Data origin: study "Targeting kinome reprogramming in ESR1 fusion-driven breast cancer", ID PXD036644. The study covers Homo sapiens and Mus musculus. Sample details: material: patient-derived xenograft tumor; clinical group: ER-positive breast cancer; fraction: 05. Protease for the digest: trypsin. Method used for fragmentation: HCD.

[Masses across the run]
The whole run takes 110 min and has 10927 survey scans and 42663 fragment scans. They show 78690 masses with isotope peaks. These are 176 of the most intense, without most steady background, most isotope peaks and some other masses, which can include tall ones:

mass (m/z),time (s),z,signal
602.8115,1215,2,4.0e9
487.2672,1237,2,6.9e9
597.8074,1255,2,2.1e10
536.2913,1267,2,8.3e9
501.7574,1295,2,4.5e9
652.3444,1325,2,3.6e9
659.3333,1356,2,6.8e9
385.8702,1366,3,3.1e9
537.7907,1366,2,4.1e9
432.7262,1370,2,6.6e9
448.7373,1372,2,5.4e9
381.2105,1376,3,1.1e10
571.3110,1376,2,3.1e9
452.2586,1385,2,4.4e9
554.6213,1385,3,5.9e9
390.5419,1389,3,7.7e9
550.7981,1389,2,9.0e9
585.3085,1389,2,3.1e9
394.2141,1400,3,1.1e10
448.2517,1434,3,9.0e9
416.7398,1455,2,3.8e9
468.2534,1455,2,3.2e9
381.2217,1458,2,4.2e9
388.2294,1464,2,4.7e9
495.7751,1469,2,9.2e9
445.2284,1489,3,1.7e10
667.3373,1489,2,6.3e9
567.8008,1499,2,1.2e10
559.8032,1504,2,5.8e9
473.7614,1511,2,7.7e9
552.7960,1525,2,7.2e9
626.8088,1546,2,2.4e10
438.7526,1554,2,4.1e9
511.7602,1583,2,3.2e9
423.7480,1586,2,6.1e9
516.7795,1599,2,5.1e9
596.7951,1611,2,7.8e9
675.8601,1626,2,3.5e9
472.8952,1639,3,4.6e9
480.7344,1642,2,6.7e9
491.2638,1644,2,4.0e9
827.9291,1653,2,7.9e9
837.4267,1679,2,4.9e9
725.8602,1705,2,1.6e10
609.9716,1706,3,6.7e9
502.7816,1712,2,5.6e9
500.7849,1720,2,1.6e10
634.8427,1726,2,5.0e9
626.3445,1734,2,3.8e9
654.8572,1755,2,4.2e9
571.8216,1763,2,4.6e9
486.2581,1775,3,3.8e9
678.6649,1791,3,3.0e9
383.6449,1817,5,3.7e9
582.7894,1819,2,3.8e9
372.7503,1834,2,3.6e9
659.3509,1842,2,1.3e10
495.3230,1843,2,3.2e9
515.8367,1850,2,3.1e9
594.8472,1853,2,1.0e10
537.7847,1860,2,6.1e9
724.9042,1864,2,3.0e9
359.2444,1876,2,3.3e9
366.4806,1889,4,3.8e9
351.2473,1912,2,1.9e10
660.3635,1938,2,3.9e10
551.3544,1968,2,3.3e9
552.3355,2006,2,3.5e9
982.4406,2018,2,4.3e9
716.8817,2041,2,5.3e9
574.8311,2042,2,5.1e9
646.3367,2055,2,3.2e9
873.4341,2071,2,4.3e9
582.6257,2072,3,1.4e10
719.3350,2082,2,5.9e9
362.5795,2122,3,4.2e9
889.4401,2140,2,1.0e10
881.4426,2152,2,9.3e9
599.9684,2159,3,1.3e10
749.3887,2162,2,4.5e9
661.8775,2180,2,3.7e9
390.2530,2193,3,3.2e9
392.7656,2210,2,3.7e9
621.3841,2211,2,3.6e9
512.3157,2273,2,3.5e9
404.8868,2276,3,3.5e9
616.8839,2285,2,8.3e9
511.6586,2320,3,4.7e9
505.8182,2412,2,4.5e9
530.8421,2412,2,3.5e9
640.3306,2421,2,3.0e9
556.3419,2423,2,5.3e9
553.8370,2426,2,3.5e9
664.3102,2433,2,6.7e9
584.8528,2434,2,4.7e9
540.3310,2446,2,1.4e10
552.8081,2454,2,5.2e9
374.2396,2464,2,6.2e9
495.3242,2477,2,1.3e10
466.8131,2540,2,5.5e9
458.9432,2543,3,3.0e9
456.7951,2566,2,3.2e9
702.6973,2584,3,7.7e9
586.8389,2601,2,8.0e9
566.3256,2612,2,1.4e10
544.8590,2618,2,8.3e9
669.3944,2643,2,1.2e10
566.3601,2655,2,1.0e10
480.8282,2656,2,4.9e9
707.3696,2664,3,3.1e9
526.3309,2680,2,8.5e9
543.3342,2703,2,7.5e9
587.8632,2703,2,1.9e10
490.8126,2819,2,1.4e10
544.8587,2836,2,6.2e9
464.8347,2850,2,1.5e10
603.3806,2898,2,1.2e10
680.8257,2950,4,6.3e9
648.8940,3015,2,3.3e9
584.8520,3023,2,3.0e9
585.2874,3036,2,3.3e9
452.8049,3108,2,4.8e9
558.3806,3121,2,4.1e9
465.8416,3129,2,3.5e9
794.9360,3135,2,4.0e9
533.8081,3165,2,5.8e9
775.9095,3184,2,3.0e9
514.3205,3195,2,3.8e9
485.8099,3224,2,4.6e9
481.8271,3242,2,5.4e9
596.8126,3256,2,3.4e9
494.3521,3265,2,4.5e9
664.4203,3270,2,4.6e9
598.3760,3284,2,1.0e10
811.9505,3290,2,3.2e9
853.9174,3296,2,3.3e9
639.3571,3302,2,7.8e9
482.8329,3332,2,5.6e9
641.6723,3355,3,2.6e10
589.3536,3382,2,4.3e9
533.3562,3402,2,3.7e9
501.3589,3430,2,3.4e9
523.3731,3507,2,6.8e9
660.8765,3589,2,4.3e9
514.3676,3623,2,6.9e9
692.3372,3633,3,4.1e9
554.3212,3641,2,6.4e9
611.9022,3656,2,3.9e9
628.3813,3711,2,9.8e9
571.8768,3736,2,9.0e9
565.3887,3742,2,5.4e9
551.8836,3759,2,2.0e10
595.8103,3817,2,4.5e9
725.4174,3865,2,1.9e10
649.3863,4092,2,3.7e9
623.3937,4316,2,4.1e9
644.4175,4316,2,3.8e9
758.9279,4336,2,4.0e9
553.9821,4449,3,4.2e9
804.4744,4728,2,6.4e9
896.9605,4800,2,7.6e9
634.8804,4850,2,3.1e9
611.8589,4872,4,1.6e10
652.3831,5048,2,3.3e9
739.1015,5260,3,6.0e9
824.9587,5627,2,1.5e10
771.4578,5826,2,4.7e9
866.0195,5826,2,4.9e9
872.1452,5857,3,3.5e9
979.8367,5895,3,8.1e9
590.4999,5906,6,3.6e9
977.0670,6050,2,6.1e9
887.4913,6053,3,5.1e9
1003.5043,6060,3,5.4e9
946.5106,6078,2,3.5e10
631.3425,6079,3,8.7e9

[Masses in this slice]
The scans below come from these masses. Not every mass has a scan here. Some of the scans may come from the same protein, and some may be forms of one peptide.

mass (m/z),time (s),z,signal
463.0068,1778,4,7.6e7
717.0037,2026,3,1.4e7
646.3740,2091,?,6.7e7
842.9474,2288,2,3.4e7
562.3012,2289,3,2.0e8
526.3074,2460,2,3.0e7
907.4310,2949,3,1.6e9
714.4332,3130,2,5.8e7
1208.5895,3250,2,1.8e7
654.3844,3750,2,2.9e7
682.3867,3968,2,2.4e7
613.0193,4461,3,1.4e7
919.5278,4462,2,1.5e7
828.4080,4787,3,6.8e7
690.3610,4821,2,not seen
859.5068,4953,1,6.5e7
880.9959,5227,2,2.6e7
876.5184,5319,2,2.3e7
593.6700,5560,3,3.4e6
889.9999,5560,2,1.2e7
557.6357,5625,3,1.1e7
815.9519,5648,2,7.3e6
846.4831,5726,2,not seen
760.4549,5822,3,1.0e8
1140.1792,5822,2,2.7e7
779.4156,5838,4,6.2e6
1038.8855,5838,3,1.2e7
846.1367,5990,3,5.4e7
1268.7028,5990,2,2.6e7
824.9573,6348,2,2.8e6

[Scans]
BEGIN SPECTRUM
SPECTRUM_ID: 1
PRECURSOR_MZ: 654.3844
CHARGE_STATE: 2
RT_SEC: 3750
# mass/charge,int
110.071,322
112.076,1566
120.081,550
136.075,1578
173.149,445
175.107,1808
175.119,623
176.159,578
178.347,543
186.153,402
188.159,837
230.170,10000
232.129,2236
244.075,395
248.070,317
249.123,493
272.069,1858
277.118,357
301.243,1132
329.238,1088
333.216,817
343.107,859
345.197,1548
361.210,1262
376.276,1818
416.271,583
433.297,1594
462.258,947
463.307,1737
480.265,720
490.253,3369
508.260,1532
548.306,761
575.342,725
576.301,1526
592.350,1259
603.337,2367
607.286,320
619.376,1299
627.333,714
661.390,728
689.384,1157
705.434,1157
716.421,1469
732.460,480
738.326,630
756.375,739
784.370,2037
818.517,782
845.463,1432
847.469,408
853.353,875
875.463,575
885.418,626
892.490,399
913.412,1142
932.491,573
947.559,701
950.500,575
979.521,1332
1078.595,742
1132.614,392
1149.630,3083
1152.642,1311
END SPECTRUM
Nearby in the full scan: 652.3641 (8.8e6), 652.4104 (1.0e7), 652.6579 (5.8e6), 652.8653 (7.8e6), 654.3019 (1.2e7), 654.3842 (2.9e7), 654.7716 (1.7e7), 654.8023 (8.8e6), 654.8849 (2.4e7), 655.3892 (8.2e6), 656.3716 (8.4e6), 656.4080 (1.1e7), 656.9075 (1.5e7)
Top hit: (+229.16)-MELLESK(+229.16), probability 99%
Source protein: Intraflagellar transport protein 74 homolog (IFT74, Q96LB3)
Ions assigned: intact tag 230.170, a(1) 333.216, b(1) 361.210, y(1) 376.276, a(2) 462.258, y(2) 463.307, b(2) 490.253, a(3) 575.342, y(3) 592.350, b(3) 603.337, y(4) 705.434, b(4) 716.421, y(5) 818.517, b(5) 845.463, b(6) 932.491, y(6) 947.559

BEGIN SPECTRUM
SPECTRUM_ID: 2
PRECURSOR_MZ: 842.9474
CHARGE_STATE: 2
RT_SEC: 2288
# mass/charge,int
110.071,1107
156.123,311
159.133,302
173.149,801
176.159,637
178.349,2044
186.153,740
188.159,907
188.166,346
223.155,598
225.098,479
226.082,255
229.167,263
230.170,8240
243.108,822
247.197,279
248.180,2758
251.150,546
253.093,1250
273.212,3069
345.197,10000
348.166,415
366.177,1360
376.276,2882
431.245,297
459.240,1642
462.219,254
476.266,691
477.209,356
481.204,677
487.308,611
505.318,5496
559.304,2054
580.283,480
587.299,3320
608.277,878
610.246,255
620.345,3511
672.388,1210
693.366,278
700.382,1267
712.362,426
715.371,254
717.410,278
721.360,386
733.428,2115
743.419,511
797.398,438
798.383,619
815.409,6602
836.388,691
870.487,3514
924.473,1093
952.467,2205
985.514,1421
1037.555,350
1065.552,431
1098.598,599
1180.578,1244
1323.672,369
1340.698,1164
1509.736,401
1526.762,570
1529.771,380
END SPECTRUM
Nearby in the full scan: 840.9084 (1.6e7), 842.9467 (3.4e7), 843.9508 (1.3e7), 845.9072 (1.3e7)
Top hit: (+229.16)-N(+0.98)NQIDHIDEK(+229.16), probability 99%
Source protein: Lumican (LUM, P51884)
Ions assigned: H immonium 110.071, int(HI-CO) 223.155, int(DH-CO) 225.098, intact tag 230.170, int(NQ) 243.108, int(HI) 251.150, int(DH) 253.093, b(1) 345.197, int(IDH) 366.177, y(1) 376.276, a(2) 431.245, b(2) 459.240, int(DHID) 481.204, y(2)-H2O 487.308, y(2) 505.318, a(3) 559.304, b(3) 587.299, y(3) 620.345, a(4) 672.388, b(4) 700.382, y(4) 733.428, b(5)-H2O 797.398, b(5)-NH3 798.383, b(5) 815.409, y(5) 870.487, a(6) 924.473, b(6) 952.467, y(6) 985.514, a(7) 1037.555, b(7) 1065.552, y(7) 1098.598, b(8) 1180.578, y(9)-NH3 1323.672, y(9) 1340.698

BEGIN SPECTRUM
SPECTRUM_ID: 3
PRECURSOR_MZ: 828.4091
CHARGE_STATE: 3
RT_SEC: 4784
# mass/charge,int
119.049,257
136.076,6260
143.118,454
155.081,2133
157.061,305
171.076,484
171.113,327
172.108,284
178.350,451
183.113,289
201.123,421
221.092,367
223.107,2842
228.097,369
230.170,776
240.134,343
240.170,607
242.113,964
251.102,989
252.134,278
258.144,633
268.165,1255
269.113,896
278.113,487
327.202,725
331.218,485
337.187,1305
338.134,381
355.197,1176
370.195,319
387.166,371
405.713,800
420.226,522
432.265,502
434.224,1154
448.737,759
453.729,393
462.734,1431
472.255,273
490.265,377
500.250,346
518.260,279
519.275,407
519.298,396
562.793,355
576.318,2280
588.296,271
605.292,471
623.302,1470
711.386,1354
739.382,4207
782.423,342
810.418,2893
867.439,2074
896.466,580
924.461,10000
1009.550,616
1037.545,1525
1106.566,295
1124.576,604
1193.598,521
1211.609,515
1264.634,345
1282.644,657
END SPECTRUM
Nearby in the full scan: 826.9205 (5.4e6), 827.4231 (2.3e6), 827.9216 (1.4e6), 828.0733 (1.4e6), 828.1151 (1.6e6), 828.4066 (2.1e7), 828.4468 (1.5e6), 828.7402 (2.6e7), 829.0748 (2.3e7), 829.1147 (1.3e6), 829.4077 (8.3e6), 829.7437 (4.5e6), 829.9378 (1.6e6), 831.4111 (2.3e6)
Top hit: (+229.16)-TTSGYAGGLSSAYGGLTSPGLSYS, probability 80%; else (+229.16)-TTSGYAGGLSSAYGLGTSPGLSYS, probability 15%
Source protein: Keratin, type II cytoskeletal 8 (KRT8, P05787) (or a close relative), if the peptide is right
Ions assigned, assuming the first: Y immonium 136.076, int(GL-CO) 143.118, int(PG) 155.081, int(GL) 171.113, int(LS-H2O) 183.113, int(LS) 201.123, int(GY) 221.092, intact tag 230.170, int(GLS-H2O) 240.134, int(SPG) 242.113, y(2)-H2O 251.102, int(GLS) 258.144, int(PGL) 268.165, y(2) 269.113, int(YGG) 278.113, b(1) 331.218, y(3)-H2O 338.134, int(SPGL) 355.197, b(2) 432.265, int(PGLSY) 518.260, b(3) 519.298, b(4) 576.318, y(6)-H2O 605.292, y(6) 623.302, a(5) 711.386, b(5) 739.382, a(6) 782.423, b(6) 810.418, b(7) 867.439, a(8) 896.466, b(8) 924.461, a(9) 1009.550, b(9) 1037.545, b(10)-H2O 1106.566, b(10) 1124.576, b(11)-H2O 1193.598, b(11) 1211.609, b(12)-H2O 1264.634, b(12) 1282.644

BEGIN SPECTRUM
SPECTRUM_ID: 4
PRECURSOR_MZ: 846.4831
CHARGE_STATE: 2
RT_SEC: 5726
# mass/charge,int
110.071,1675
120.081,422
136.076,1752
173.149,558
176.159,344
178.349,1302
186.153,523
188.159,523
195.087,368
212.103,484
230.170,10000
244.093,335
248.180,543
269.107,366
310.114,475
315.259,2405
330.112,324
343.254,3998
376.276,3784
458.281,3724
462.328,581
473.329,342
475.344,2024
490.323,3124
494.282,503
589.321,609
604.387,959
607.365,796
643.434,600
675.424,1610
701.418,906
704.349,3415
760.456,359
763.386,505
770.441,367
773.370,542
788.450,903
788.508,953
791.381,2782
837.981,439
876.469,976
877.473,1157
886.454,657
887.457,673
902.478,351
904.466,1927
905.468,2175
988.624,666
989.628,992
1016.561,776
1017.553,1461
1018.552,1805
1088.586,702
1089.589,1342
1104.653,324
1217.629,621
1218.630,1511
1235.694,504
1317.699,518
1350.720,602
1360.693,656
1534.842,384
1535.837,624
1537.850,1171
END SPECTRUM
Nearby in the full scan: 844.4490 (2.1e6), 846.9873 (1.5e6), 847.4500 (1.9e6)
Top hit: (+229.16)-LDMDSIIAEVK(+229.16), probability 99%
Source protein: Keratin, type II cytoskeletal 8 (KRT8, P05787) (or a close relative)
Ions assigned: intact tag 230.170, a(1) 315.259, b(1) 343.254, y(1) 376.276, b(2) 458.281, y(2) 475.344, b(3) 589.321, y(3) 604.387, y(4) 675.424, b(4) 704.349, a(5) 763.386, b(5)-H2O 773.370, y(5) 788.508, b(5) 791.381, a(6) 876.469, b(6)-H2O 886.454, b(6)-H2O iso1 887.457, b(6) 904.466, b(6) iso1 905.468, y(7) 988.624, b(7) 1017.553, b(7) iso1 1018.552, b(8) 1088.586, b(9) 1217.629

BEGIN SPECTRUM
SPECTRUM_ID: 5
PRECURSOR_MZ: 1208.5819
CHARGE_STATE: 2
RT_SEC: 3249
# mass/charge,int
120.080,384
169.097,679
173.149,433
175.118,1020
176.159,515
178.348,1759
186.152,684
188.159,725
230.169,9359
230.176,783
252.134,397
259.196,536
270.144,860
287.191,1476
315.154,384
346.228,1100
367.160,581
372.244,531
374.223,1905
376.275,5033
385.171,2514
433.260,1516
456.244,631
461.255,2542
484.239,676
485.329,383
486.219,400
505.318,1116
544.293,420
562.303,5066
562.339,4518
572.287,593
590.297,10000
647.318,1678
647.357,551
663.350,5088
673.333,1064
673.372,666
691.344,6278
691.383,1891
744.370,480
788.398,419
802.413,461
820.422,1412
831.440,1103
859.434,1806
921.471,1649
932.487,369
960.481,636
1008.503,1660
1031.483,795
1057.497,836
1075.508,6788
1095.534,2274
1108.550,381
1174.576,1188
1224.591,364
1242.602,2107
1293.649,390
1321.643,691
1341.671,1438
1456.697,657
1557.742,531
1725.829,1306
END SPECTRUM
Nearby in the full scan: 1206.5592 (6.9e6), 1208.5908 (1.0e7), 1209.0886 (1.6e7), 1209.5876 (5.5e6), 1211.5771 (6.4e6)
Top hit: (+229.16)-GSSETPATDVFSSTEEGEK(+229.16), probability 90%
Source protein: 26S proteasome non-ATPase regulatory subunit 12 (Psmd12, Q9D8W5, Mus musculus)
Ions assigned: F immonium 120.080, int(PA) 169.097, intact tag 230.169, int(TPA-H2O) 252.134, a(1) 259.196, int(TPA) 270.144, b(1) 287.191, a(2) 346.228, b(2) 374.223, y(1) 376.275, int(PATD) 385.171, a(3) 433.260, b(3) 461.255, int(PATDV) 484.239, y(2) 505.318, a(4) 562.303, y(3) 562.339, b(4)-H2O 572.287, b(4) 590.297, a(5) 663.350, b(5)-H2O 673.333, y(4)-H2O 673.372, b(5) 691.344, y(4) 691.383, b(6) 788.398, y(5)-H2O 802.413, y(5) 820.422, a(7) 831.440, b(7) 859.434, y(6) 921.471, a(8) 932.487, b(8) 960.481, y(7) 1008.503, b(9)-H2O 1057.497, b(9) 1075.508, y(8) 1095.534, b(10) 1174.576, y(9)-H2O 1224.591, y(9) 1242.602, a(11) 1293.649, b(11) 1321.643, y(10) 1341.671, y(11) 1456.697, y(12) 1557.742

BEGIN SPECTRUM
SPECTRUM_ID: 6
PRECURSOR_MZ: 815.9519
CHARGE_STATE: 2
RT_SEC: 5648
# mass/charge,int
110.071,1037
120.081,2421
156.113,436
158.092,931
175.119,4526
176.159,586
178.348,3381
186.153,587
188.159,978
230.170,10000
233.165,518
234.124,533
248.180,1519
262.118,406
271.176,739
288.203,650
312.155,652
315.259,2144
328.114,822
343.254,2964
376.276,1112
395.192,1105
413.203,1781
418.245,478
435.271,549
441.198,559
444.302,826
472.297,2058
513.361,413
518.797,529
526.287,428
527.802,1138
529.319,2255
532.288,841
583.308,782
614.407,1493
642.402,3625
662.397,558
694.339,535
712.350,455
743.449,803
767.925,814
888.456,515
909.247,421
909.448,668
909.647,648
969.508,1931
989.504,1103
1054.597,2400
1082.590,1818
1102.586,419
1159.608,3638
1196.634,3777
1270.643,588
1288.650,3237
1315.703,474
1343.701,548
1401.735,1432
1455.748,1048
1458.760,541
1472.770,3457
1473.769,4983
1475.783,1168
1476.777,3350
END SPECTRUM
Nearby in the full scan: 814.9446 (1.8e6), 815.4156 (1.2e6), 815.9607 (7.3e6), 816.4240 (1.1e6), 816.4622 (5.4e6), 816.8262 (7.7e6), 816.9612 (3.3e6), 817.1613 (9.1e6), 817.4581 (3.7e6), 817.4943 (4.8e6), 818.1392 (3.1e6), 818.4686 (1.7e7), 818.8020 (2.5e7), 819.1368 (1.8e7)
Top hit: (+229.16)-LEGLTD(-18.01)EINFLR, probability 85%; else (+229.16)-LEGLTDE(-18.01)INFLR, probability 5%
Source protein: Keratin, type II cytoskeletal 8 (KRT8, P05787) (or a close relative)
Ions assigned, assuming the first: F immonium 120.081, y(1)-NH3 158.092, y(1) 175.119, intact tag 230.170, int(NF-CO) 234.124, int(NF) 262.118, y(2)-NH3 271.176, y(2) 288.203, int(LTD(-18.01)) 312.155, a(1) 315.259, int(TD(-18.01)E) 328.114, b(1) 343.254, y(3)-NH3 418.245, y(3) 435.271, int(LTD(-18.01)E) 441.198, a(2) 444.302, b(2) 472.297, b(3) 529.319, y(4)-NH3 532.288, a(4) 614.407, b(4) 642.402, y(5) 662.397, b(5) 743.449, y(7) 888.456, b(7) 969.508, y(8) 989.504, a(8) 1054.597, b(8) 1082.590, y(9) 1102.586, y(10) 1159.608, b(9) 1196.634, y(11)-H2O 1270.643, y(11) 1288.650, a(10) 1315.703, b(10) 1343.701

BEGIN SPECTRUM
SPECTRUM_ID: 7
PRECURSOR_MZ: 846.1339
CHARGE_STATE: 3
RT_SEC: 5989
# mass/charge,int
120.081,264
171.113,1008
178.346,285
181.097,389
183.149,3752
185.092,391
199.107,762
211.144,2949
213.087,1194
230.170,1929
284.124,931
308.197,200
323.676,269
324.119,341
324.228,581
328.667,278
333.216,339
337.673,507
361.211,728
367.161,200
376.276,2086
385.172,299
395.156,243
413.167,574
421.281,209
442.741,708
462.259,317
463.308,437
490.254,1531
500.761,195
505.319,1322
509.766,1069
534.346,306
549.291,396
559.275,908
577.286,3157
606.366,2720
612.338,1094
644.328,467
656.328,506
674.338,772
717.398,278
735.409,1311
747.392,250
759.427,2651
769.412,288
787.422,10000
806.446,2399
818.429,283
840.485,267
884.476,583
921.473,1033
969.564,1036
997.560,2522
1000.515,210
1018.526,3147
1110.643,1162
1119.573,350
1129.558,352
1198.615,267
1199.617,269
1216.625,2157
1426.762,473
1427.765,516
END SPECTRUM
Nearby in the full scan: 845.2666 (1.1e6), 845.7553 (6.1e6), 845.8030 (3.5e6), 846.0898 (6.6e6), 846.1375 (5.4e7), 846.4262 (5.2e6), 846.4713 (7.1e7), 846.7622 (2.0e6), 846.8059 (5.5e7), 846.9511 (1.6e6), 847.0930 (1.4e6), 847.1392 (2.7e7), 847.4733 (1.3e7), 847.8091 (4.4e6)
Top hit: (+229.16)-MESPIPILPLPTPDAETEK(+229.16), probability 99%
Source protein: Septin-5 (SEPTIN5, Q99719)
Ions assigned: int(PT-CO) 171.113, int(PT-H2O) 181.097, int(PI-CO) 183.149, int(SP) 185.092, int(PT) 199.107, int(PI) 211.144, int(PD) 213.087, intact tag 230.170, int(PDA) 284.124, int(PIP) 308.197, int(IPI) 324.228, a(1) 333.216, b(1) 361.211, y(1) 376.276, int(TPDA) 385.172, int(PDAE) 413.167, int(PIPI) 421.281, a(2) 462.259, b(2) 490.254, y(7)-H2O++ 500.761, y(2) 505.319, y(7)++ 509.766, a(3) 549.291, b(3)-H2O 559.275, b(3) 577.286, y(3) 606.366, b(4)-H2O 656.328, b(4) 674.338, y(4)-H2O 717.398, y(4) 735.409, a(5) 759.427, b(5)-H2O 769.412, b(5) 787.422, y(5) 806.446, b(6) 884.476, y(6) 921.473, a(7) 969.564, b(7) 997.560, y(7)-H2O 1000.515, y(7) 1018.526, b(8) 1110.643, y(8) 1119.573, y(9)-H2O 1198.615, y(9)-H2O iso1 1199.617, y(9) 1216.625, y(11) 1426.762, y(11) iso1 1427.765

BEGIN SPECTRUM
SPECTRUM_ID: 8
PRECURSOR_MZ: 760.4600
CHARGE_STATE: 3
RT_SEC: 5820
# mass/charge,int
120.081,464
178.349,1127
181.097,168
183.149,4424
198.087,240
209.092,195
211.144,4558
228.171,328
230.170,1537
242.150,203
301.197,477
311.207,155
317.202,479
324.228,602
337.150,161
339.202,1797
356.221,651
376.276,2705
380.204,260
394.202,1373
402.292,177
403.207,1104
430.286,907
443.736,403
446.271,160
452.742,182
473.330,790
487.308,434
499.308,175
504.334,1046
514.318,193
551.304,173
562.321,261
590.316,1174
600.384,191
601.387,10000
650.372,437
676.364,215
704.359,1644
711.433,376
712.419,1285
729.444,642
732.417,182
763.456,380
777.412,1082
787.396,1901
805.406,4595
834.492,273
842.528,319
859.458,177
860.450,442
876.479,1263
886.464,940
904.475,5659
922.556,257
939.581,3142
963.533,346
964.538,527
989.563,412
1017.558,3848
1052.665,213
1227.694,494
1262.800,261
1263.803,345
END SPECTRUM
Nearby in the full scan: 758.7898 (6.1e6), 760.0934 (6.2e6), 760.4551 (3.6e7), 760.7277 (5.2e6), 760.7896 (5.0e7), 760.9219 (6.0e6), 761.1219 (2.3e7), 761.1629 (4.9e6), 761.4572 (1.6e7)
Top hit: (+229.16)-SLC(+57.02)NTVIPIIPLQPQK(+229.16), probability 90%
Source protein: E3 ubiquitin-protein ligase UBR1 (UBR1, Q8IWV7)
Ions assigned: int(IP-CO) 183.149, int(IP) 211.144, intact tag 230.170, int(LQ) 242.150, y(3)++ 301.197, b(1) 317.202, int(IPI) 324.228, int(PLQ) 339.202, y(1) 376.276, a(2) 402.292, b(2) 430.286, y(2)-NH3 487.308, y(2) 504.334, a(3) 562.321, b(3) 590.316, y(3) 601.387, a(4) 676.364, b(4) 704.359, y(4)-H2O 711.433, y(4)-NH3 712.419, y(4) 729.444, a(5) 777.412, b(5)-H2O 787.396, b(5) 805.406, y(5) 842.528, a(6) 876.479, b(6)-H2O 886.464, b(6) 904.475, y(6)-NH3 922.556, y(6) 939.581, a(7) 989.563, b(7) 1017.558, y(7) 1052.665, b(9) 1227.694, y(9) 1262.800, y(9) iso1 1263.803

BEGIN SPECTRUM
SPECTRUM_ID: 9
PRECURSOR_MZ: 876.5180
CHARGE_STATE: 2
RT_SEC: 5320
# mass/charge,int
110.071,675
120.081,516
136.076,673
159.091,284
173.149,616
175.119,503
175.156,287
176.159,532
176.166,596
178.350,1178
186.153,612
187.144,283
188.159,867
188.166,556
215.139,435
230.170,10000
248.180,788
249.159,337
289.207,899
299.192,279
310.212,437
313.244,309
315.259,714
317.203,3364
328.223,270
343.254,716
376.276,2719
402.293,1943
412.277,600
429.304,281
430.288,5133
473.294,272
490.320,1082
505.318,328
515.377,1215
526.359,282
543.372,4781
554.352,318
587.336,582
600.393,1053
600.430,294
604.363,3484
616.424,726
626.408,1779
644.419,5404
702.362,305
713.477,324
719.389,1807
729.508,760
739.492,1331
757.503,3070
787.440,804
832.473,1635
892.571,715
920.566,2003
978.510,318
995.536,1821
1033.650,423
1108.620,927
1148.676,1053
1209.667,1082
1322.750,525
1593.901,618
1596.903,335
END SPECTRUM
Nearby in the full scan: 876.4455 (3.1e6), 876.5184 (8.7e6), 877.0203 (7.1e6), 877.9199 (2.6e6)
Top hit: (+229.16)-SLLTLYLDNNK(+229.16), probability 99%
Source protein: Lumican (LUM, P51884)
Ions assigned: Y immonium 136.076, int(LT-CO) 187.144, int(LT) 215.139, intact tag 230.170, a(1) 289.207, int(LLT-H2O) 310.212, b(1) 317.203, int(LLT) 328.223, y(1) 376.276, a(2) 402.293, b(2)-H2O 412.277, b(2) 430.288, y(2)-NH3 473.294, y(2) 490.320, a(3) 515.377, b(3) 543.372, y(3)-NH3 587.336, y(3) 604.363, a(4) 616.424, b(4)-H2O 626.408, b(4) 644.419, y(4)-NH3 702.362, y(4) 719.389, a(5) 729.508, b(5)-H2O 739.492, b(5) 757.503, y(5) 832.473, a(6) 892.571, b(6) 920.566, y(6)-NH3 978.510, y(6) 995.536, b(7) 1033.650, y(7) 1108.620, b(8) 1148.676, y(8) 1209.667, y(9) 1322.750

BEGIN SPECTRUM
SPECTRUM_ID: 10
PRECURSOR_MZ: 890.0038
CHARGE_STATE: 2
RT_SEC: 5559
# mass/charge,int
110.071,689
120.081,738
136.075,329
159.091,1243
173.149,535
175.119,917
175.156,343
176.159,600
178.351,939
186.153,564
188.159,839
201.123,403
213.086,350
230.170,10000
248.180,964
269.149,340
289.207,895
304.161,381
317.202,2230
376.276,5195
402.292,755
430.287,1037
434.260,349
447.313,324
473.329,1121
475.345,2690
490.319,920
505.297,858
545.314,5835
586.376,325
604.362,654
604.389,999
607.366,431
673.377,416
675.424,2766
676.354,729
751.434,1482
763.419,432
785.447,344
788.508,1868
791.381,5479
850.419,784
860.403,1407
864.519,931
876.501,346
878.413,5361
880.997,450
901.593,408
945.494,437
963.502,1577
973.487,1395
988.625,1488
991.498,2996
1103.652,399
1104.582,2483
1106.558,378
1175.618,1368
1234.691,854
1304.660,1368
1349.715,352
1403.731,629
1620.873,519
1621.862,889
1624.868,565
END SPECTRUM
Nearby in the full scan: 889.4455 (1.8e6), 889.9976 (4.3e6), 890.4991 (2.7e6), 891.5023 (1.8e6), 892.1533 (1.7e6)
Relative to scan 4, this peptide measures about 87.04 Da heavier. Shared peaks include scan 4's y(1), y(2), y(3), y(4), y(5) and y(7). Shifted by that mass: scan 4's b(1) to 430.287 (b(2) here), b(2) to 545.314 (b(3) here), b(3) to 676.354 (b(4) here), b(4) to 791.381 (b(5) here), b(5) to 878.413 (b(6) here).
Top hit: (+229.16)-SLDMDSIIAEVK(+229.16), probability 99%
Source protein: Keratin, type II cytoskeletal 8 (KRT8, P05787) (or a close relative)
Ions assigned: int(SI) 201.123, intact tag 230.170, a(1) 289.207, b(1) 317.202, y(1) 376.276, a(2) 402.292, b(2) 430.287, y(2) 475.345, b(3) 545.314, y(3)-H2O 586.376, y(3) 604.389, y(4) 675.424, b(4) 676.354, y(5) 788.508, b(5) 791.381, a(6) 850.419, b(6)-H2O 860.403, b(6) 878.413, parent-H2O++ 880.997, y(6) 901.593, a(7) 963.502, b(7)-H2O 973.487, y(7) 988.625, b(7) 991.498, y(8) 1103.652, b(8) 1104.582, b(9) 1175.618, y(9) 1234.691, b(10) 1304.660, y(10) 1349.715, b(11) 1403.731
Probable co-eluting peptide: (+229.16)-FGAVFLWDSGSSVGEITGHNK(+229.16) (3+), giving b(2) 434.260, y(2) 490.319, b(3) 505.297, b(4) 604.362, b(5) 751.434, y(5) 785.447, b(6) 864.519

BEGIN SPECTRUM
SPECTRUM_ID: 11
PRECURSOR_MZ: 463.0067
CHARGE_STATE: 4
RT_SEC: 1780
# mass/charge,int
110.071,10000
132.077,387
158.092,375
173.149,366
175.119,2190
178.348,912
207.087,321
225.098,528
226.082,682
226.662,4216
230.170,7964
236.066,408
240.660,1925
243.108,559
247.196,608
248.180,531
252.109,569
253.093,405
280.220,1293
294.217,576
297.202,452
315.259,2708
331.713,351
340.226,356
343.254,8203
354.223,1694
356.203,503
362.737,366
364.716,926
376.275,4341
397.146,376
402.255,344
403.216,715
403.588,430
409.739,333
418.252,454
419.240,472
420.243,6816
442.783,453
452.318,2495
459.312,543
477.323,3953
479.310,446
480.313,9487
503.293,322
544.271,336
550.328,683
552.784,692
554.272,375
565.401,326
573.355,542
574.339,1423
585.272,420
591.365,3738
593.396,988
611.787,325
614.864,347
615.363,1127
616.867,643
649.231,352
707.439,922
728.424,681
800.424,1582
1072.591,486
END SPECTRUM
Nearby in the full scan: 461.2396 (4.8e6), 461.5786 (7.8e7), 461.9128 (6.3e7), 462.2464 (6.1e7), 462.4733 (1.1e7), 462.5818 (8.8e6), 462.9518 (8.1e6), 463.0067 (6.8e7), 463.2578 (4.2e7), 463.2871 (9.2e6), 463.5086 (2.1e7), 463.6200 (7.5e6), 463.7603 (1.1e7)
Top hit: (+229.16)-LHLNQNGDHNTK(+229.16), probability 99%
Source protein: COMM domain-containing protein 2 (COMMD2, Q86X83)
Ions assigned: H immonium 110.071, int(DH-CO) 225.098, intact tag 230.170, b(2)++ 240.660, int(NQ) 243.108, int(HN) 252.109, int(DH) 253.093, b(3)++ 297.202, a(1) 315.259, b(1) 343.254, b(4)++ 354.223, y(4)-NH3++ 356.203, y(4)++ 364.716, y(1) 376.275, b(5)-NH3++ 409.739, b(5)++ 418.252, a(2) 452.318, y(2)-H2O 459.312, y(2) 477.323, b(2) 480.313, b(8)-NH3++ 552.784, a(3) 565.401, y(3)-H2O 573.355, y(3)-NH3 574.339, y(3) 591.365, b(3) 593.396, b(4) 707.439, y(4) 728.424

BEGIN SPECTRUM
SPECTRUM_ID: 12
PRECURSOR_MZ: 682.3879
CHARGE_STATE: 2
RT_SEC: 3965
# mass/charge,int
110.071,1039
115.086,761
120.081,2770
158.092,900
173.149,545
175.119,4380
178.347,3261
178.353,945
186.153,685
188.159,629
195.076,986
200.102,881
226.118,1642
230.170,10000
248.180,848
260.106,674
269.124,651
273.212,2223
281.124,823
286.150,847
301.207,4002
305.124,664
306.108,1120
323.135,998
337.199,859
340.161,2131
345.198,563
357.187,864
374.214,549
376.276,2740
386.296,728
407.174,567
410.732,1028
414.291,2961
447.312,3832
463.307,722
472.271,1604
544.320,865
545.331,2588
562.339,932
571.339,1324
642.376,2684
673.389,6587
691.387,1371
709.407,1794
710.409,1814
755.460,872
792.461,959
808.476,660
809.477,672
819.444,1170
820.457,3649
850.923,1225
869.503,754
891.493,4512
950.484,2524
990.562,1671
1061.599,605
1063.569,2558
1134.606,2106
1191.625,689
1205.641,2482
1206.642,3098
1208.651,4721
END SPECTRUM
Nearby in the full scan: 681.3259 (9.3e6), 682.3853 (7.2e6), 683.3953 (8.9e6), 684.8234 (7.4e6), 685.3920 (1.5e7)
Top hit: (+229.16)-ALMQFAVAQR, probability 99%
Source protein: E3 ubiquitin-protein ligase UBR1 (UBR1, Q8IWV7)
Ions assigned: F immonium 120.081, y(1)-NH3 158.092, y(1) 175.119, int(AQ) 200.102, intact tag 230.170, int(MQ) 260.106, a(1) 273.212, y(2)-NH3 286.150, b(1) 301.207, y(3)-NH3 357.187, y(3) 374.214, a(2) 386.296, int(MQF) 407.174, b(2) 414.291, y(5) 544.320, b(3) 545.331, b(4) 673.389, y(6) 691.387, a(5) 792.461, y(7) 819.444, b(5) 820.457, b(6) 891.493, y(8) 950.484, b(7) 990.562, b(8) 1061.599, y(9) 1063.569

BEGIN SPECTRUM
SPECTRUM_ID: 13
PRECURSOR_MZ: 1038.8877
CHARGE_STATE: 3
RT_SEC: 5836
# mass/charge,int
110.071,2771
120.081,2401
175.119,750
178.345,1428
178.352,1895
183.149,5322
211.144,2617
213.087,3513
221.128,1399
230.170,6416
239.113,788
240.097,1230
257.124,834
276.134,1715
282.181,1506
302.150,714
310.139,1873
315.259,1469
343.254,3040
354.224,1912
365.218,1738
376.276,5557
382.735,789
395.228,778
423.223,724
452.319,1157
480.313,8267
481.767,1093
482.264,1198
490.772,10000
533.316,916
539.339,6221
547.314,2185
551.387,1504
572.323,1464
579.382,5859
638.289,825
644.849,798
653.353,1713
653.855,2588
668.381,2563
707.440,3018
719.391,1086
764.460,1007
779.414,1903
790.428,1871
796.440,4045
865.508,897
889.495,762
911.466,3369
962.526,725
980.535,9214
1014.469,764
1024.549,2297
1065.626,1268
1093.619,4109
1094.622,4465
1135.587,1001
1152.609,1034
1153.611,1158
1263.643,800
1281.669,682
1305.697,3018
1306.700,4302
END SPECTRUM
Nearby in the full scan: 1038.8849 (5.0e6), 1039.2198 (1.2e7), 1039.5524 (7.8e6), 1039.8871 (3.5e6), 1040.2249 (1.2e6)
Top hit: (+229.16)-IHVQGTDLPDPIATFQQLDQEYK(+229.16), probability 99%
Source protein: Probable ATP-dependent RNA helicase DDX52 (DDX52, Q9Y2R4)
Ions assigned: H immonium 110.071, F immonium 120.081, int(LP-CO) 183.149, int(LP) 211.144, int(PD) 213.087, intact tag 230.170, int(QQ) 257.124, int(FQ) 276.134, int(PIA) 282.181, int(PDP) 310.139, a(1) 315.259, b(1) 343.254, b(4)++ 354.224, y(1) 376.276, b(5)++ 382.735, int(LPDP) 423.223, a(2) 452.319, b(2) 480.313, b(7)-H2O++ 481.767, b(7)-H2O++ iso1 482.264, b(7)++ 490.772, y(2) 539.339, b(8)++ 547.314, a(3) 551.387, b(3) 579.382, b(10)++ 653.353, b(10)++ iso1 653.855, y(3) 668.381, b(4) 707.440, b(5) 764.460, y(4)-NH3 779.414, y(4) 796.440, b(6) 865.508, y(5) 911.466, b(7)-H2O 962.526, b(7) 980.535, y(6) 1024.549, a(8) 1065.626, b(8) 1093.619, b(8) iso1 1094.622, y(7)-NH3 1135.587, y(7) 1152.609, y(7) iso1 1153.611, y(8)-NH3 1263.643, b(10) 1305.697, b(10) iso1 1306.700

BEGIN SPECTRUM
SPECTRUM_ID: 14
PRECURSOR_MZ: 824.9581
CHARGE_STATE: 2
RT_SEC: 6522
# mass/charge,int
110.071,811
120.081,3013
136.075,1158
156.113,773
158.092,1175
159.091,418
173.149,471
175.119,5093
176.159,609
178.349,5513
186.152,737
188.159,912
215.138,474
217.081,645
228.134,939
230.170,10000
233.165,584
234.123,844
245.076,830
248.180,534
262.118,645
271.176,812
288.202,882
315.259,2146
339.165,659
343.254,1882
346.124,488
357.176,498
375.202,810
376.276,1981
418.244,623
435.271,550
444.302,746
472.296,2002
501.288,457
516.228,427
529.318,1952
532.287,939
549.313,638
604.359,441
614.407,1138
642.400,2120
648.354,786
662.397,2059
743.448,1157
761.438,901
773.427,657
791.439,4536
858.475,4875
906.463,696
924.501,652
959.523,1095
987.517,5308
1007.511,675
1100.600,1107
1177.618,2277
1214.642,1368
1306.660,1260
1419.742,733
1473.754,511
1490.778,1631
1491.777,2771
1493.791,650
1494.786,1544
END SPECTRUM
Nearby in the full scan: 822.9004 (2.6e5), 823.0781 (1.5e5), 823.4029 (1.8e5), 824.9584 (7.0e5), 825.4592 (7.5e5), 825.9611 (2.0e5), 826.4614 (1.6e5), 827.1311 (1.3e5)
Compared with scan 6, this peptide measures about 18.01 Da heavier. Recurring here: scan 6's b(2), b(3), b(4), b(5), y(1), y(2), y(3) and y(5). Shifted by that mass: that scan's b(7) to 987.517, b(8) to 1100.600, b(9) to 1214.642, y(7) to 906.463, y(8) to 1007.511.
Top hit: (+229.16)-LEGLTDEINFLR, probability 99%
Source protein: Keratin, type II cytoskeletal 8 (KRT8, P05787) (or a close relative)
Ions assigned: F immonium 120.081, y(1)-NH3 158.092, y(1) 175.119, int(LT) 215.138, int(TD) 217.081, int(IN) 228.134, intact tag 230.170, int(NF-CO) 234.123, int(DE) 245.076, int(NF) 262.118, y(2)-NH3 271.176, y(2) 288.202, a(1) 315.259, int(EIN-H2O) 339.165, b(1) 343.254, int(TDE) 346.124, int(EIN) 357.176, int(INF) 375.202, y(3)-NH3 418.244, y(3) 435.271, a(2) 444.302, b(2) 472.296, b(3) 529.318, y(4)-NH3 532.287, y(4) 549.313, a(4) 614.407, b(4) 642.400, y(5) 662.397, b(5) 743.448, y(6)-H2O 773.427, y(6) 791.439, b(6) 858.475, y(7) 906.463, a(7) 959.523, b(7) 987.517, y(8) 1007.511, b(8) 1100.600, y(10) 1177.618, b(9) 1214.642, y(11) 1306.660

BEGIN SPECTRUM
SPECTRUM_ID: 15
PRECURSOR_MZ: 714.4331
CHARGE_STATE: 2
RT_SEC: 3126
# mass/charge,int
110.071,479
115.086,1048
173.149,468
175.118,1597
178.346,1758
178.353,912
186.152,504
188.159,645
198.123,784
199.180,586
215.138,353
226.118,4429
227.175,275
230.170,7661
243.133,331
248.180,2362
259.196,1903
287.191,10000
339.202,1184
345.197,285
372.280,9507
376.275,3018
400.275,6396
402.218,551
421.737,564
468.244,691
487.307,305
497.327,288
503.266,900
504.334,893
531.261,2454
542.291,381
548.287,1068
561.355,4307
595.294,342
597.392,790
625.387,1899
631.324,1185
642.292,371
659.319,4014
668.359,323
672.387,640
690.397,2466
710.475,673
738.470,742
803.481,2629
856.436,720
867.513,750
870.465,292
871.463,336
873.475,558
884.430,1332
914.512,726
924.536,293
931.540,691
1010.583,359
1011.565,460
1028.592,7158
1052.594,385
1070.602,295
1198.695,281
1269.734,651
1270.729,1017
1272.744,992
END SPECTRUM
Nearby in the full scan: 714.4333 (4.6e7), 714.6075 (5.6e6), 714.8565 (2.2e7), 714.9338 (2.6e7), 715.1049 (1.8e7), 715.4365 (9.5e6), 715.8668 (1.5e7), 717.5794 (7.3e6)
Top hit: (+229.16)-GIPQLEGQK(+229.16), probability 99%
Source protein: E3 ubiquitin-protein ligase UBR1 (UBR1, Q8IWV7)
Ions assigned: int(PQ-CO) 198.123, int(LE-CO) 215.138, int(PQ) 226.118, intact tag 230.170, int(LE) 243.133, a(1) 259.196, b(1) 287.191, int(IPQ) 339.202, a(2) 372.280, y(1) 376.275, b(2) 400.275, int(PQLE) 468.244, y(2)-NH3 487.307, b(3) 497.327, y(2) 504.334, y(3) 561.355, a(4) 597.392, b(4) 625.387, y(4)-H2O 672.387, y(4) 690.397, a(5) 710.475, b(5) 738.470, y(5) 803.481, b(6) 867.513, y(6)-NH3 914.512, b(7) 924.536, y(6) 931.540, y(7)-H2O 1010.583, y(7)-NH3 1011.565, y(7) 1028.592, b(8) 1052.594

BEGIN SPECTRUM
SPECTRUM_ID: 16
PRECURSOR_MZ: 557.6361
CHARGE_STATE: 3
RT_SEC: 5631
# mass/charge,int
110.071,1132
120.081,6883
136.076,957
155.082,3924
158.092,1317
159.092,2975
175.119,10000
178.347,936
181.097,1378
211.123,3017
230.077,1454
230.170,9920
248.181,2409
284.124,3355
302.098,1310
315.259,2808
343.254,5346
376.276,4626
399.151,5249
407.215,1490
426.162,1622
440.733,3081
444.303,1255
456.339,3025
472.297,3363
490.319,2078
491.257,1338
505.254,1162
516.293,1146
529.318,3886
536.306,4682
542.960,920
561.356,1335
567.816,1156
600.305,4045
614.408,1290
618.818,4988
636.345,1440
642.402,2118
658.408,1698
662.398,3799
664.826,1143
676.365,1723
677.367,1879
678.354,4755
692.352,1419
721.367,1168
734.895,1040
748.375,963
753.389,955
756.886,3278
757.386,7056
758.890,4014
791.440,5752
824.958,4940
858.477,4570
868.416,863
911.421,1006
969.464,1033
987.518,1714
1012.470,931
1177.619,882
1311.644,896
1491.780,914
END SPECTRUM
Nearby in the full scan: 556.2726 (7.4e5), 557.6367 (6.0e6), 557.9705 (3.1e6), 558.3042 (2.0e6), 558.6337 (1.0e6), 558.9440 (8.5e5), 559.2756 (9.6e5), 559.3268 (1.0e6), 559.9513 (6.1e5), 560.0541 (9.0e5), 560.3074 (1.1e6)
Relative to scan 14, the neutral mass is about 21.98 Da heavier. Recurring here: scan 14's b(1), b(2), b(3), b(4), y(1), y(5) and y(6).
Top hit: (+229.16)-LEGLTDEINFLR + a sodium ion in place of a proton (+21.982 Da) (site open), probability 90%
Source protein: Keratin, type II cytoskeletal 8 (KRT8, P05787) (or a close relative)
Ions assigned: F immonium 120.081, y(1)-NH3 158.092, y(1) 175.119, intact tag 230.170, a(1) 315.259, b(1) 343.254, a(2) 444.303, b(2) 472.297, b(3) 529.318, y(10)++ 600.305, a(4) 614.408, b(4) 642.402, y(5) 662.398, y(11)++ 664.826, y(6) 791.440, y(7)-NH3 911.421, y(8)-NH3 1012.470

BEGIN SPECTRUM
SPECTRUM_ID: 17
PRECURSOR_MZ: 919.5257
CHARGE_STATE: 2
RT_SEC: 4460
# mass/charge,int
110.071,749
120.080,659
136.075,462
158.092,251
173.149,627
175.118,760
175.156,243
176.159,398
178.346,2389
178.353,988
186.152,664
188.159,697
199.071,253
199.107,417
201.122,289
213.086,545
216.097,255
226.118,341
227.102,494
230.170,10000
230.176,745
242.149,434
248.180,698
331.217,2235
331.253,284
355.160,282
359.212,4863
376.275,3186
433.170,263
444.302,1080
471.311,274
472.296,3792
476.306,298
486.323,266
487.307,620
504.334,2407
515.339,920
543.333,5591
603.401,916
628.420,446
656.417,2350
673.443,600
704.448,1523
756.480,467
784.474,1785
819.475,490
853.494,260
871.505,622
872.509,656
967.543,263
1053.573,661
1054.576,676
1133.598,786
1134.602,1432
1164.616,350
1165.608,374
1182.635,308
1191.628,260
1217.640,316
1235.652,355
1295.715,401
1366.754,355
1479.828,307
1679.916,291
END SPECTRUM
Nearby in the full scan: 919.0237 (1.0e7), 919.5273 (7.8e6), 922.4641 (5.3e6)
Top hit: (+229.16)-ELALQSFDTVQK(+229.16) picked at isotope +1, probability 99%
Source protein: ATP-dependent DNA helicase DDX31 (DDX31, Q9H8H2)
Ions assigned: F immonium 120.080, int(TV) 201.122, int(QS) 216.097, intact tag 230.170, int(LQ) 242.149, a(1) 331.217, b(1) 359.212, y(1) 376.275, a(2) 444.302, b(2) 472.296, y(2)-H2O 486.323, y(2)-NH3 487.307, y(2) 504.334, a(3) 515.339, b(3) 543.333, y(3) 603.401, a(4) 628.420, b(4) 656.417, y(4) 704.448, a(5) 756.480, b(5) 784.474, y(5) 819.475, b(6)-H2O 853.494, b(6) 871.505, b(6) iso1 872.509, y(7) 1053.573, y(7) iso1 1054.576, b(8) 1133.598, b(8) iso1 1134.602, y(8)-NH3 1164.616

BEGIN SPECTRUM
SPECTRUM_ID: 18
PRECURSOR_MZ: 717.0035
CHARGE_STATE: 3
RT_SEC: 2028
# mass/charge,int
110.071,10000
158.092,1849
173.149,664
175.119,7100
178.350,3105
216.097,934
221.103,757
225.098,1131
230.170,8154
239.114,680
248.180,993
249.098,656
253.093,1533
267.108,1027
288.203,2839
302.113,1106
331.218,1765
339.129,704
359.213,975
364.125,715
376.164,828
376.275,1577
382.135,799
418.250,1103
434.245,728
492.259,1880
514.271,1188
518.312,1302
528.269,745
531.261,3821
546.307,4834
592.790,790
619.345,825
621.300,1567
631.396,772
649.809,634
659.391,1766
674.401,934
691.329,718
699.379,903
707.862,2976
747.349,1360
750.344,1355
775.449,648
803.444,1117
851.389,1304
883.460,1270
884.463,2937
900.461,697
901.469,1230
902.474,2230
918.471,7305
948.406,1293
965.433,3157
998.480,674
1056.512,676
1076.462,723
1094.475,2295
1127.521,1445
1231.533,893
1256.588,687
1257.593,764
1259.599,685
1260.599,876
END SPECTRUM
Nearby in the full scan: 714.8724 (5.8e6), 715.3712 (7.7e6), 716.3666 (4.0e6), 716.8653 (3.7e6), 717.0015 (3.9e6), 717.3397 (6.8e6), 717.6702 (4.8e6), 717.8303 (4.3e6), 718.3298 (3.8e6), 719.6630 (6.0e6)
Top hit: (+229.16)-TSQLGSDHENTEEVSMR, probability 99%
Source protein: 12S rRNA N(4)-cytidine methyltransferase METTL15 (METTL15, A6NJ78)
Ions assigned: H immonium 110.071, y(1)-NH3 158.092, y(1) 175.119, int(SQ) 216.097, int(DH-CO) 225.098, intact tag 230.170, int(HE-CO) 239.114, int(HE-H2O) 249.098, int(DH) 253.093, int(HE) 267.108, b(1) 331.218, int(DHE-H2O) 364.125, y(3)-NH3 376.164, int(DHE) 382.135, b(2) 418.250, y(4) 492.259, a(3) 518.312, b(8)++ 528.269, b(3) 546.307, b(9)++ 592.790, y(5) 621.300, a(4) 631.396, b(10)++ 649.809, b(4) 659.391, b(11)-H2O++ 691.329, y(6) 750.344, a(6) 775.449, b(6) 803.444, y(7) 851.389, b(7)-H2O 900.461, b(7) 918.471, y(8)-NH3 948.406, y(8) 965.433, y(9)-H2O 1076.462, y(9) 1094.475, y(10) 1231.533

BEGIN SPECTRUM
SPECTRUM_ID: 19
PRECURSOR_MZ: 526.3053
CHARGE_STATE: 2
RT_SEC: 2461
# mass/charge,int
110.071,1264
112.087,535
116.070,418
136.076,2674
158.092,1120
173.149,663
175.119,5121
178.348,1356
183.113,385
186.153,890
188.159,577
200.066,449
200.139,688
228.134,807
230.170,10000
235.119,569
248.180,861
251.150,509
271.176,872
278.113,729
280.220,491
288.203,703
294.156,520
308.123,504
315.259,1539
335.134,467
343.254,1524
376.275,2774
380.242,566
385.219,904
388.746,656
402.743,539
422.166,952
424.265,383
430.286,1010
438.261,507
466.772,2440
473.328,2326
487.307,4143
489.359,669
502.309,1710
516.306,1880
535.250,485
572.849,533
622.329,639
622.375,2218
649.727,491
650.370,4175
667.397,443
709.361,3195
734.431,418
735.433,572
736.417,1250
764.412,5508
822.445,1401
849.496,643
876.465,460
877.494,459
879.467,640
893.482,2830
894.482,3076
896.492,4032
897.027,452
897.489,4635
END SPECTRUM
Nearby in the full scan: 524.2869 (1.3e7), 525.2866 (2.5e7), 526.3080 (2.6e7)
Top hit: (+229.16)-ISGYNIR, probability 99%
Source protein: E3 ubiquitin-protein ligase UBR1 (UBR1, Q8IWV7)
Ions assigned: R-NH3 immonium 112.087, Y immonium 136.076, y(1)-NH3 158.092, y(1) 175.119, intact tag 230.170, y(2)-NH3 271.176, y(2) 288.203, int(SGY) 308.123, a(1) 315.259, int(GYN) 335.134, b(1) 343.254, y(3)-NH3 385.219, int(SGYN) 422.166, b(2) 430.286, b(3) 487.307, y(5) 622.329, a(4) 622.375, b(4) 650.370, y(6) 709.361, a(5) 736.417, b(5) 764.412, a(6) 849.496, b(6) 877.494

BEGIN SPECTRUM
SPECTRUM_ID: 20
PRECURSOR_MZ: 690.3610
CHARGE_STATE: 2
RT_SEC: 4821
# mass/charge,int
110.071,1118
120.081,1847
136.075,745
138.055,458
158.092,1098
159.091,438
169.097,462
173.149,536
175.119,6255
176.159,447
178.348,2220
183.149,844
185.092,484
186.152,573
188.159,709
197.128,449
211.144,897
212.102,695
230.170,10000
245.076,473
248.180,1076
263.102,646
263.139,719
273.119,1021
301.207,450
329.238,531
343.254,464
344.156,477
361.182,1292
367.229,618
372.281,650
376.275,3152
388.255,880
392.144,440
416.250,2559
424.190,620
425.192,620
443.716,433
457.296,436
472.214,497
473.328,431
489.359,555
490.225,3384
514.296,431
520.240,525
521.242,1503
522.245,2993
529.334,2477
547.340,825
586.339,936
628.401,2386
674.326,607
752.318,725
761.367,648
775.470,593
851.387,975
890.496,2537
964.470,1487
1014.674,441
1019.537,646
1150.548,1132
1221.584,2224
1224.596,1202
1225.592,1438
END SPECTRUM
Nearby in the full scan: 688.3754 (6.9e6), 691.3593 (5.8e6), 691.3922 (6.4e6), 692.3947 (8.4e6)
Top hit: (+229.16)-WLVFDEADR, probability 99%
Source protein: ATP-dependent DNA helicase DDX31 (DDX31, Q9H8H2)
Ions assigned: F immonium 120.081, y(1)-NH3 158.092, W immonium 159.091, y(1) 175.119, intact tag 230.170, y(2)-NH3 273.119, y(3)-NH3 344.156, y(3) 361.182, a(1) 388.255, int(FDE) 392.144, b(1) 416.250, y(4)-H2O 472.214, y(4) 490.225, b(2) 529.334, b(3) 628.401, y(6) 752.318, b(4) 775.470, y(7) 851.387, b(5) 890.496, y(8) 964.470, b(6) 1019.537

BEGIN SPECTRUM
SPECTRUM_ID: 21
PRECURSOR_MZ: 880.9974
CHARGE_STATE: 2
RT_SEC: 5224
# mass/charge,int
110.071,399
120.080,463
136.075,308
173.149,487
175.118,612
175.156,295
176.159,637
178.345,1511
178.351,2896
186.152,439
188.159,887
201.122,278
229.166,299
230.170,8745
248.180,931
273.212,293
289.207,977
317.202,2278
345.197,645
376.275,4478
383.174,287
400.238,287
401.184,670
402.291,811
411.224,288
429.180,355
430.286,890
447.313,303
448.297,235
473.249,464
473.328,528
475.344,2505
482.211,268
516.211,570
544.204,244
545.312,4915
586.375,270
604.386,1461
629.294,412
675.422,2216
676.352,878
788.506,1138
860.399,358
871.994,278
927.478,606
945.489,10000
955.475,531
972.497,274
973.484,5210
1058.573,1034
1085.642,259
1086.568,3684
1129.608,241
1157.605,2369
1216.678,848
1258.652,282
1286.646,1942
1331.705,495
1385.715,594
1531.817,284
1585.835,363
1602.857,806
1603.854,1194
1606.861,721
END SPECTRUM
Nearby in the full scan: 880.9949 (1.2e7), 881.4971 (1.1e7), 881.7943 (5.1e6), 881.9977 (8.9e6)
Compared with scan 10, the neutral mass is about 18.01 Da lighter. Recurring here: that scan's b(2), b(3), b(4), y(1), y(2), y(3), y(4) and y(5). Moved by the same mass: that scan's b(6) to 860.399, b(7) to 973.484, b(8) to 1086.568, b(9) to 1157.605, b(10) to 1286.646.
Top hit: (+229.16)-SLDMD(-18.01)SIIAEVK(+229.16), probability 75%; else (+229.16)-SLDMDS(-18.01)IIAEVK(+229.16), probability 15%
Source protein: Keratin, type II cytoskeletal 8 (KRT8, P05787) (or a close relative)
Ions assigned, assuming the first: int(SI) 201.122, intact tag 230.170, a(1) 289.207, b(1) 317.202, y(1) 376.275, a(2) 402.291, int(D(-18.01)SII) 411.224, int(MD(-18.01)SI) 429.180, b(2) 430.286, y(2) 475.344, b(3) 545.312, y(3)-H2O 586.375, y(3) 604.386, y(4) 675.422, b(4) 676.352, y(5) 788.506, b(6) 860.399, parent-H2O++ 871.994, a(7) 945.489, b(7)-H2O 955.475, b(7) 973.484, a(8) 1058.573, y(8) 1085.642, b(8) 1086.568, a(9) 1129.608, b(9) 1157.605, y(9) 1216.678, a(10) 1258.652, b(10) 1286.646, y(10) 1331.705, b(11) 1385.715

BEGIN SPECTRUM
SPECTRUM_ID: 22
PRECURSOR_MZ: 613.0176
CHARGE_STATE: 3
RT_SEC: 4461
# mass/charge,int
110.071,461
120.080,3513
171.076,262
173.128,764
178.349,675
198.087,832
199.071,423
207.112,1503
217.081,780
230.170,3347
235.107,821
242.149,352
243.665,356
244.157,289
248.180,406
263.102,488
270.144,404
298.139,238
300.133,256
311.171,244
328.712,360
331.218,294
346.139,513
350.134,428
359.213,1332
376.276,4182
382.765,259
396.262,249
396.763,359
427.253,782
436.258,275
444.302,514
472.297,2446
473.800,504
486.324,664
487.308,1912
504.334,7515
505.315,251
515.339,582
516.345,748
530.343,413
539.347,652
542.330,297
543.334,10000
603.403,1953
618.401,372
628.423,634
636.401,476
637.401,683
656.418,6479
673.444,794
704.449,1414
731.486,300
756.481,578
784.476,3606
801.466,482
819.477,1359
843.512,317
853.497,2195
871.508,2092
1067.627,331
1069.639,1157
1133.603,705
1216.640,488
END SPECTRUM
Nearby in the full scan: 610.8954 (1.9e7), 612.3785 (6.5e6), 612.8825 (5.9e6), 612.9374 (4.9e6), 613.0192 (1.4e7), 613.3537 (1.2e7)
Top hit: (+229.16)-ELALQSFDTVQK(+229.16), probability 99%
Source protein: ATP-dependent DNA helicase DDX31 (DDX31, Q9H8H2)
Ions assigned: F immonium 120.080, int(DT-H2O) 199.071, int(SF-CO) 207.112, int(DT) 217.081, intact tag 230.170, int(SF) 235.107, int(LQ) 242.149, y(2)-NH3++ 244.157, int(FD) 263.102, a(1) 331.218, int(SFD) 350.134, b(1) 359.213, y(1) 376.276, a(2) 444.302, b(2) 472.297, y(2)-H2O 486.324, y(2)-NH3 487.308, y(2) 504.334, a(3) 515.339, b(3) 543.334, y(3) 603.403, a(4) 628.423, b(4) 656.418, y(4) 704.449, a(5) 756.481, b(5) 784.476, y(5)-H2O 801.466, y(5) 819.477, a(6) 843.512, b(6)-H2O 853.497, b(6) 871.508, b(8) 1133.603, b(9)-H2O 1216.640

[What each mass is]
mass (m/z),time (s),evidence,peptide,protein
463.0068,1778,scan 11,(+229.16)-LHLNQNGDHNTK(+229.16),COMMD2
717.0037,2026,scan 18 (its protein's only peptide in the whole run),(+229.16)-TSQLGSDHENTEEVSMR,METTL15 (rests on one peptide)
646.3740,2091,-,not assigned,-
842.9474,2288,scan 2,(+229.16)-N(+0.98)NQIDHIDEK(+229.16),LUM
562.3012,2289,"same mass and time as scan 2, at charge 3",(+229.16)-N(+0.98)NQIDHIDEK(+229.16),LUM
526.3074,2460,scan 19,(+229.16)-ISGYNIR,UBR1
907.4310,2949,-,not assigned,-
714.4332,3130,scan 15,(+229.16)-GIPQLEGQK(+229.16),UBR1
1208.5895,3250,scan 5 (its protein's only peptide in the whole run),(+229.16)-GSSETPATDVFSSTEEGEK(+229.16),Psmd12 (rests on one peptide)
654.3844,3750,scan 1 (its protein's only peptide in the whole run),(+229.16)-MELLESK(+229.16),IFT74 (rests on one peptide)
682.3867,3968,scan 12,(+229.16)-ALMQFAVAQR,UBR1
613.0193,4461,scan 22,(+229.16)-ELALQSFDTVQK(+229.16),DDX31
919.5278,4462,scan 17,(+229.16)-ELALQSFDTVQK(+229.16) picked at isotope +1,DDX31
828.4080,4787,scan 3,(+229.16)-TTSGYAGGLSSAYGGLTSPGLSYS (uncertain),"KRT8 (or a close relative), if the peptide is right"
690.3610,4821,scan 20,(+229.16)-WLVFDEADR,DDX31
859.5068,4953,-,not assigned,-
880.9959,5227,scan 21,(+229.16)-SLDMD(-18.01)SIIAEVK(+229.16) (site uncertain),KRT8 (or a close relative)
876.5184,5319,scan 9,(+229.16)-SLLTLYLDNNK(+229.16),LUM
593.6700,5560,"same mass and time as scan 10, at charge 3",(+229.16)-SLDMDSIIAEVK(+229.16),KRT8 (or a close relative)
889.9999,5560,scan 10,(+229.16)-SLDMDSIIAEVK(+229.16),KRT8 (or a close relative)
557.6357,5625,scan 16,(+229.16)-LEGLTDEINFLR with a sodium ion in place of a proton (+21.982 Da); the site is not settled,KRT8 (or a close relative)
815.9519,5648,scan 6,(+229.16)-LEGLTD(-18.01)EINFLR (site uncertain),KRT8 (or a close relative)
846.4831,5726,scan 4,(+229.16)-LDMDSIIAEVK(+229.16),KRT8 (or a close relative)
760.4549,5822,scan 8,(+229.16)-SLC(+57.02)NTVIPIIPLQPQK(+229.16),UBR1
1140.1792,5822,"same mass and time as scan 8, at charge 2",(+229.16)-SLC(+57.02)NTVIPIIPLQPQK(+229.16),UBR1
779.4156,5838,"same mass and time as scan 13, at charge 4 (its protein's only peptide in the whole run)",(+229.16)-IHVQGTDLPDPIATFQQLDQEYK(+229.16),DDX52 (rests on one peptide)
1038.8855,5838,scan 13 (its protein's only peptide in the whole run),(+229.16)-IHVQGTDLPDPIATFQQLDQEYK(+229.16),DDX52 (rests on one peptide)
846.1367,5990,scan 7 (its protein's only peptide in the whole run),(+229.16)-MESPIPILPLPTPDAETEK(+229.16),SEPTIN5 (rests on one peptide)
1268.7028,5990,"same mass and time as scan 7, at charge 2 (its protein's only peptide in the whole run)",(+229.16)-MESPIPILPLPTPDAETEK(+229.16),SEPTIN5 (rests on one peptide)
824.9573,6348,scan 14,(+229.16)-LEGLTDEINFLR,KRT8 (or a close relative)

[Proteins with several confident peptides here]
- Scans 2 and 9: 2 peptides of Lumican (LUM, P51884). These scans cover residues 75-84 and 206-216 of its 338 residues.
- Scans 4, 6, 10, 14, 16 and 21: 3 peptides of Keratin, type II cytoskeletal 8 (KRT8, P05787). These scans cover residues 214-225 and 253-264 of its 483 residues. Scan 3 may belong here too.
- Scans 8, 12, 15 and 19: 4 peptides of E3 ubiquitin-protein ligase UBR1 (UBR1, Q8IWV7). These scans cover residues 964-972, 1202-1217, 1243-1249 and 1357-1366 of its 1749 residues.
- Scans 17, 20 and 22: 2 peptides of ATP-dependent DNA helicase DDX31 (DDX31, Q9H8H2). These scans cover residues 316-327 and 384-392 of its 851 residues.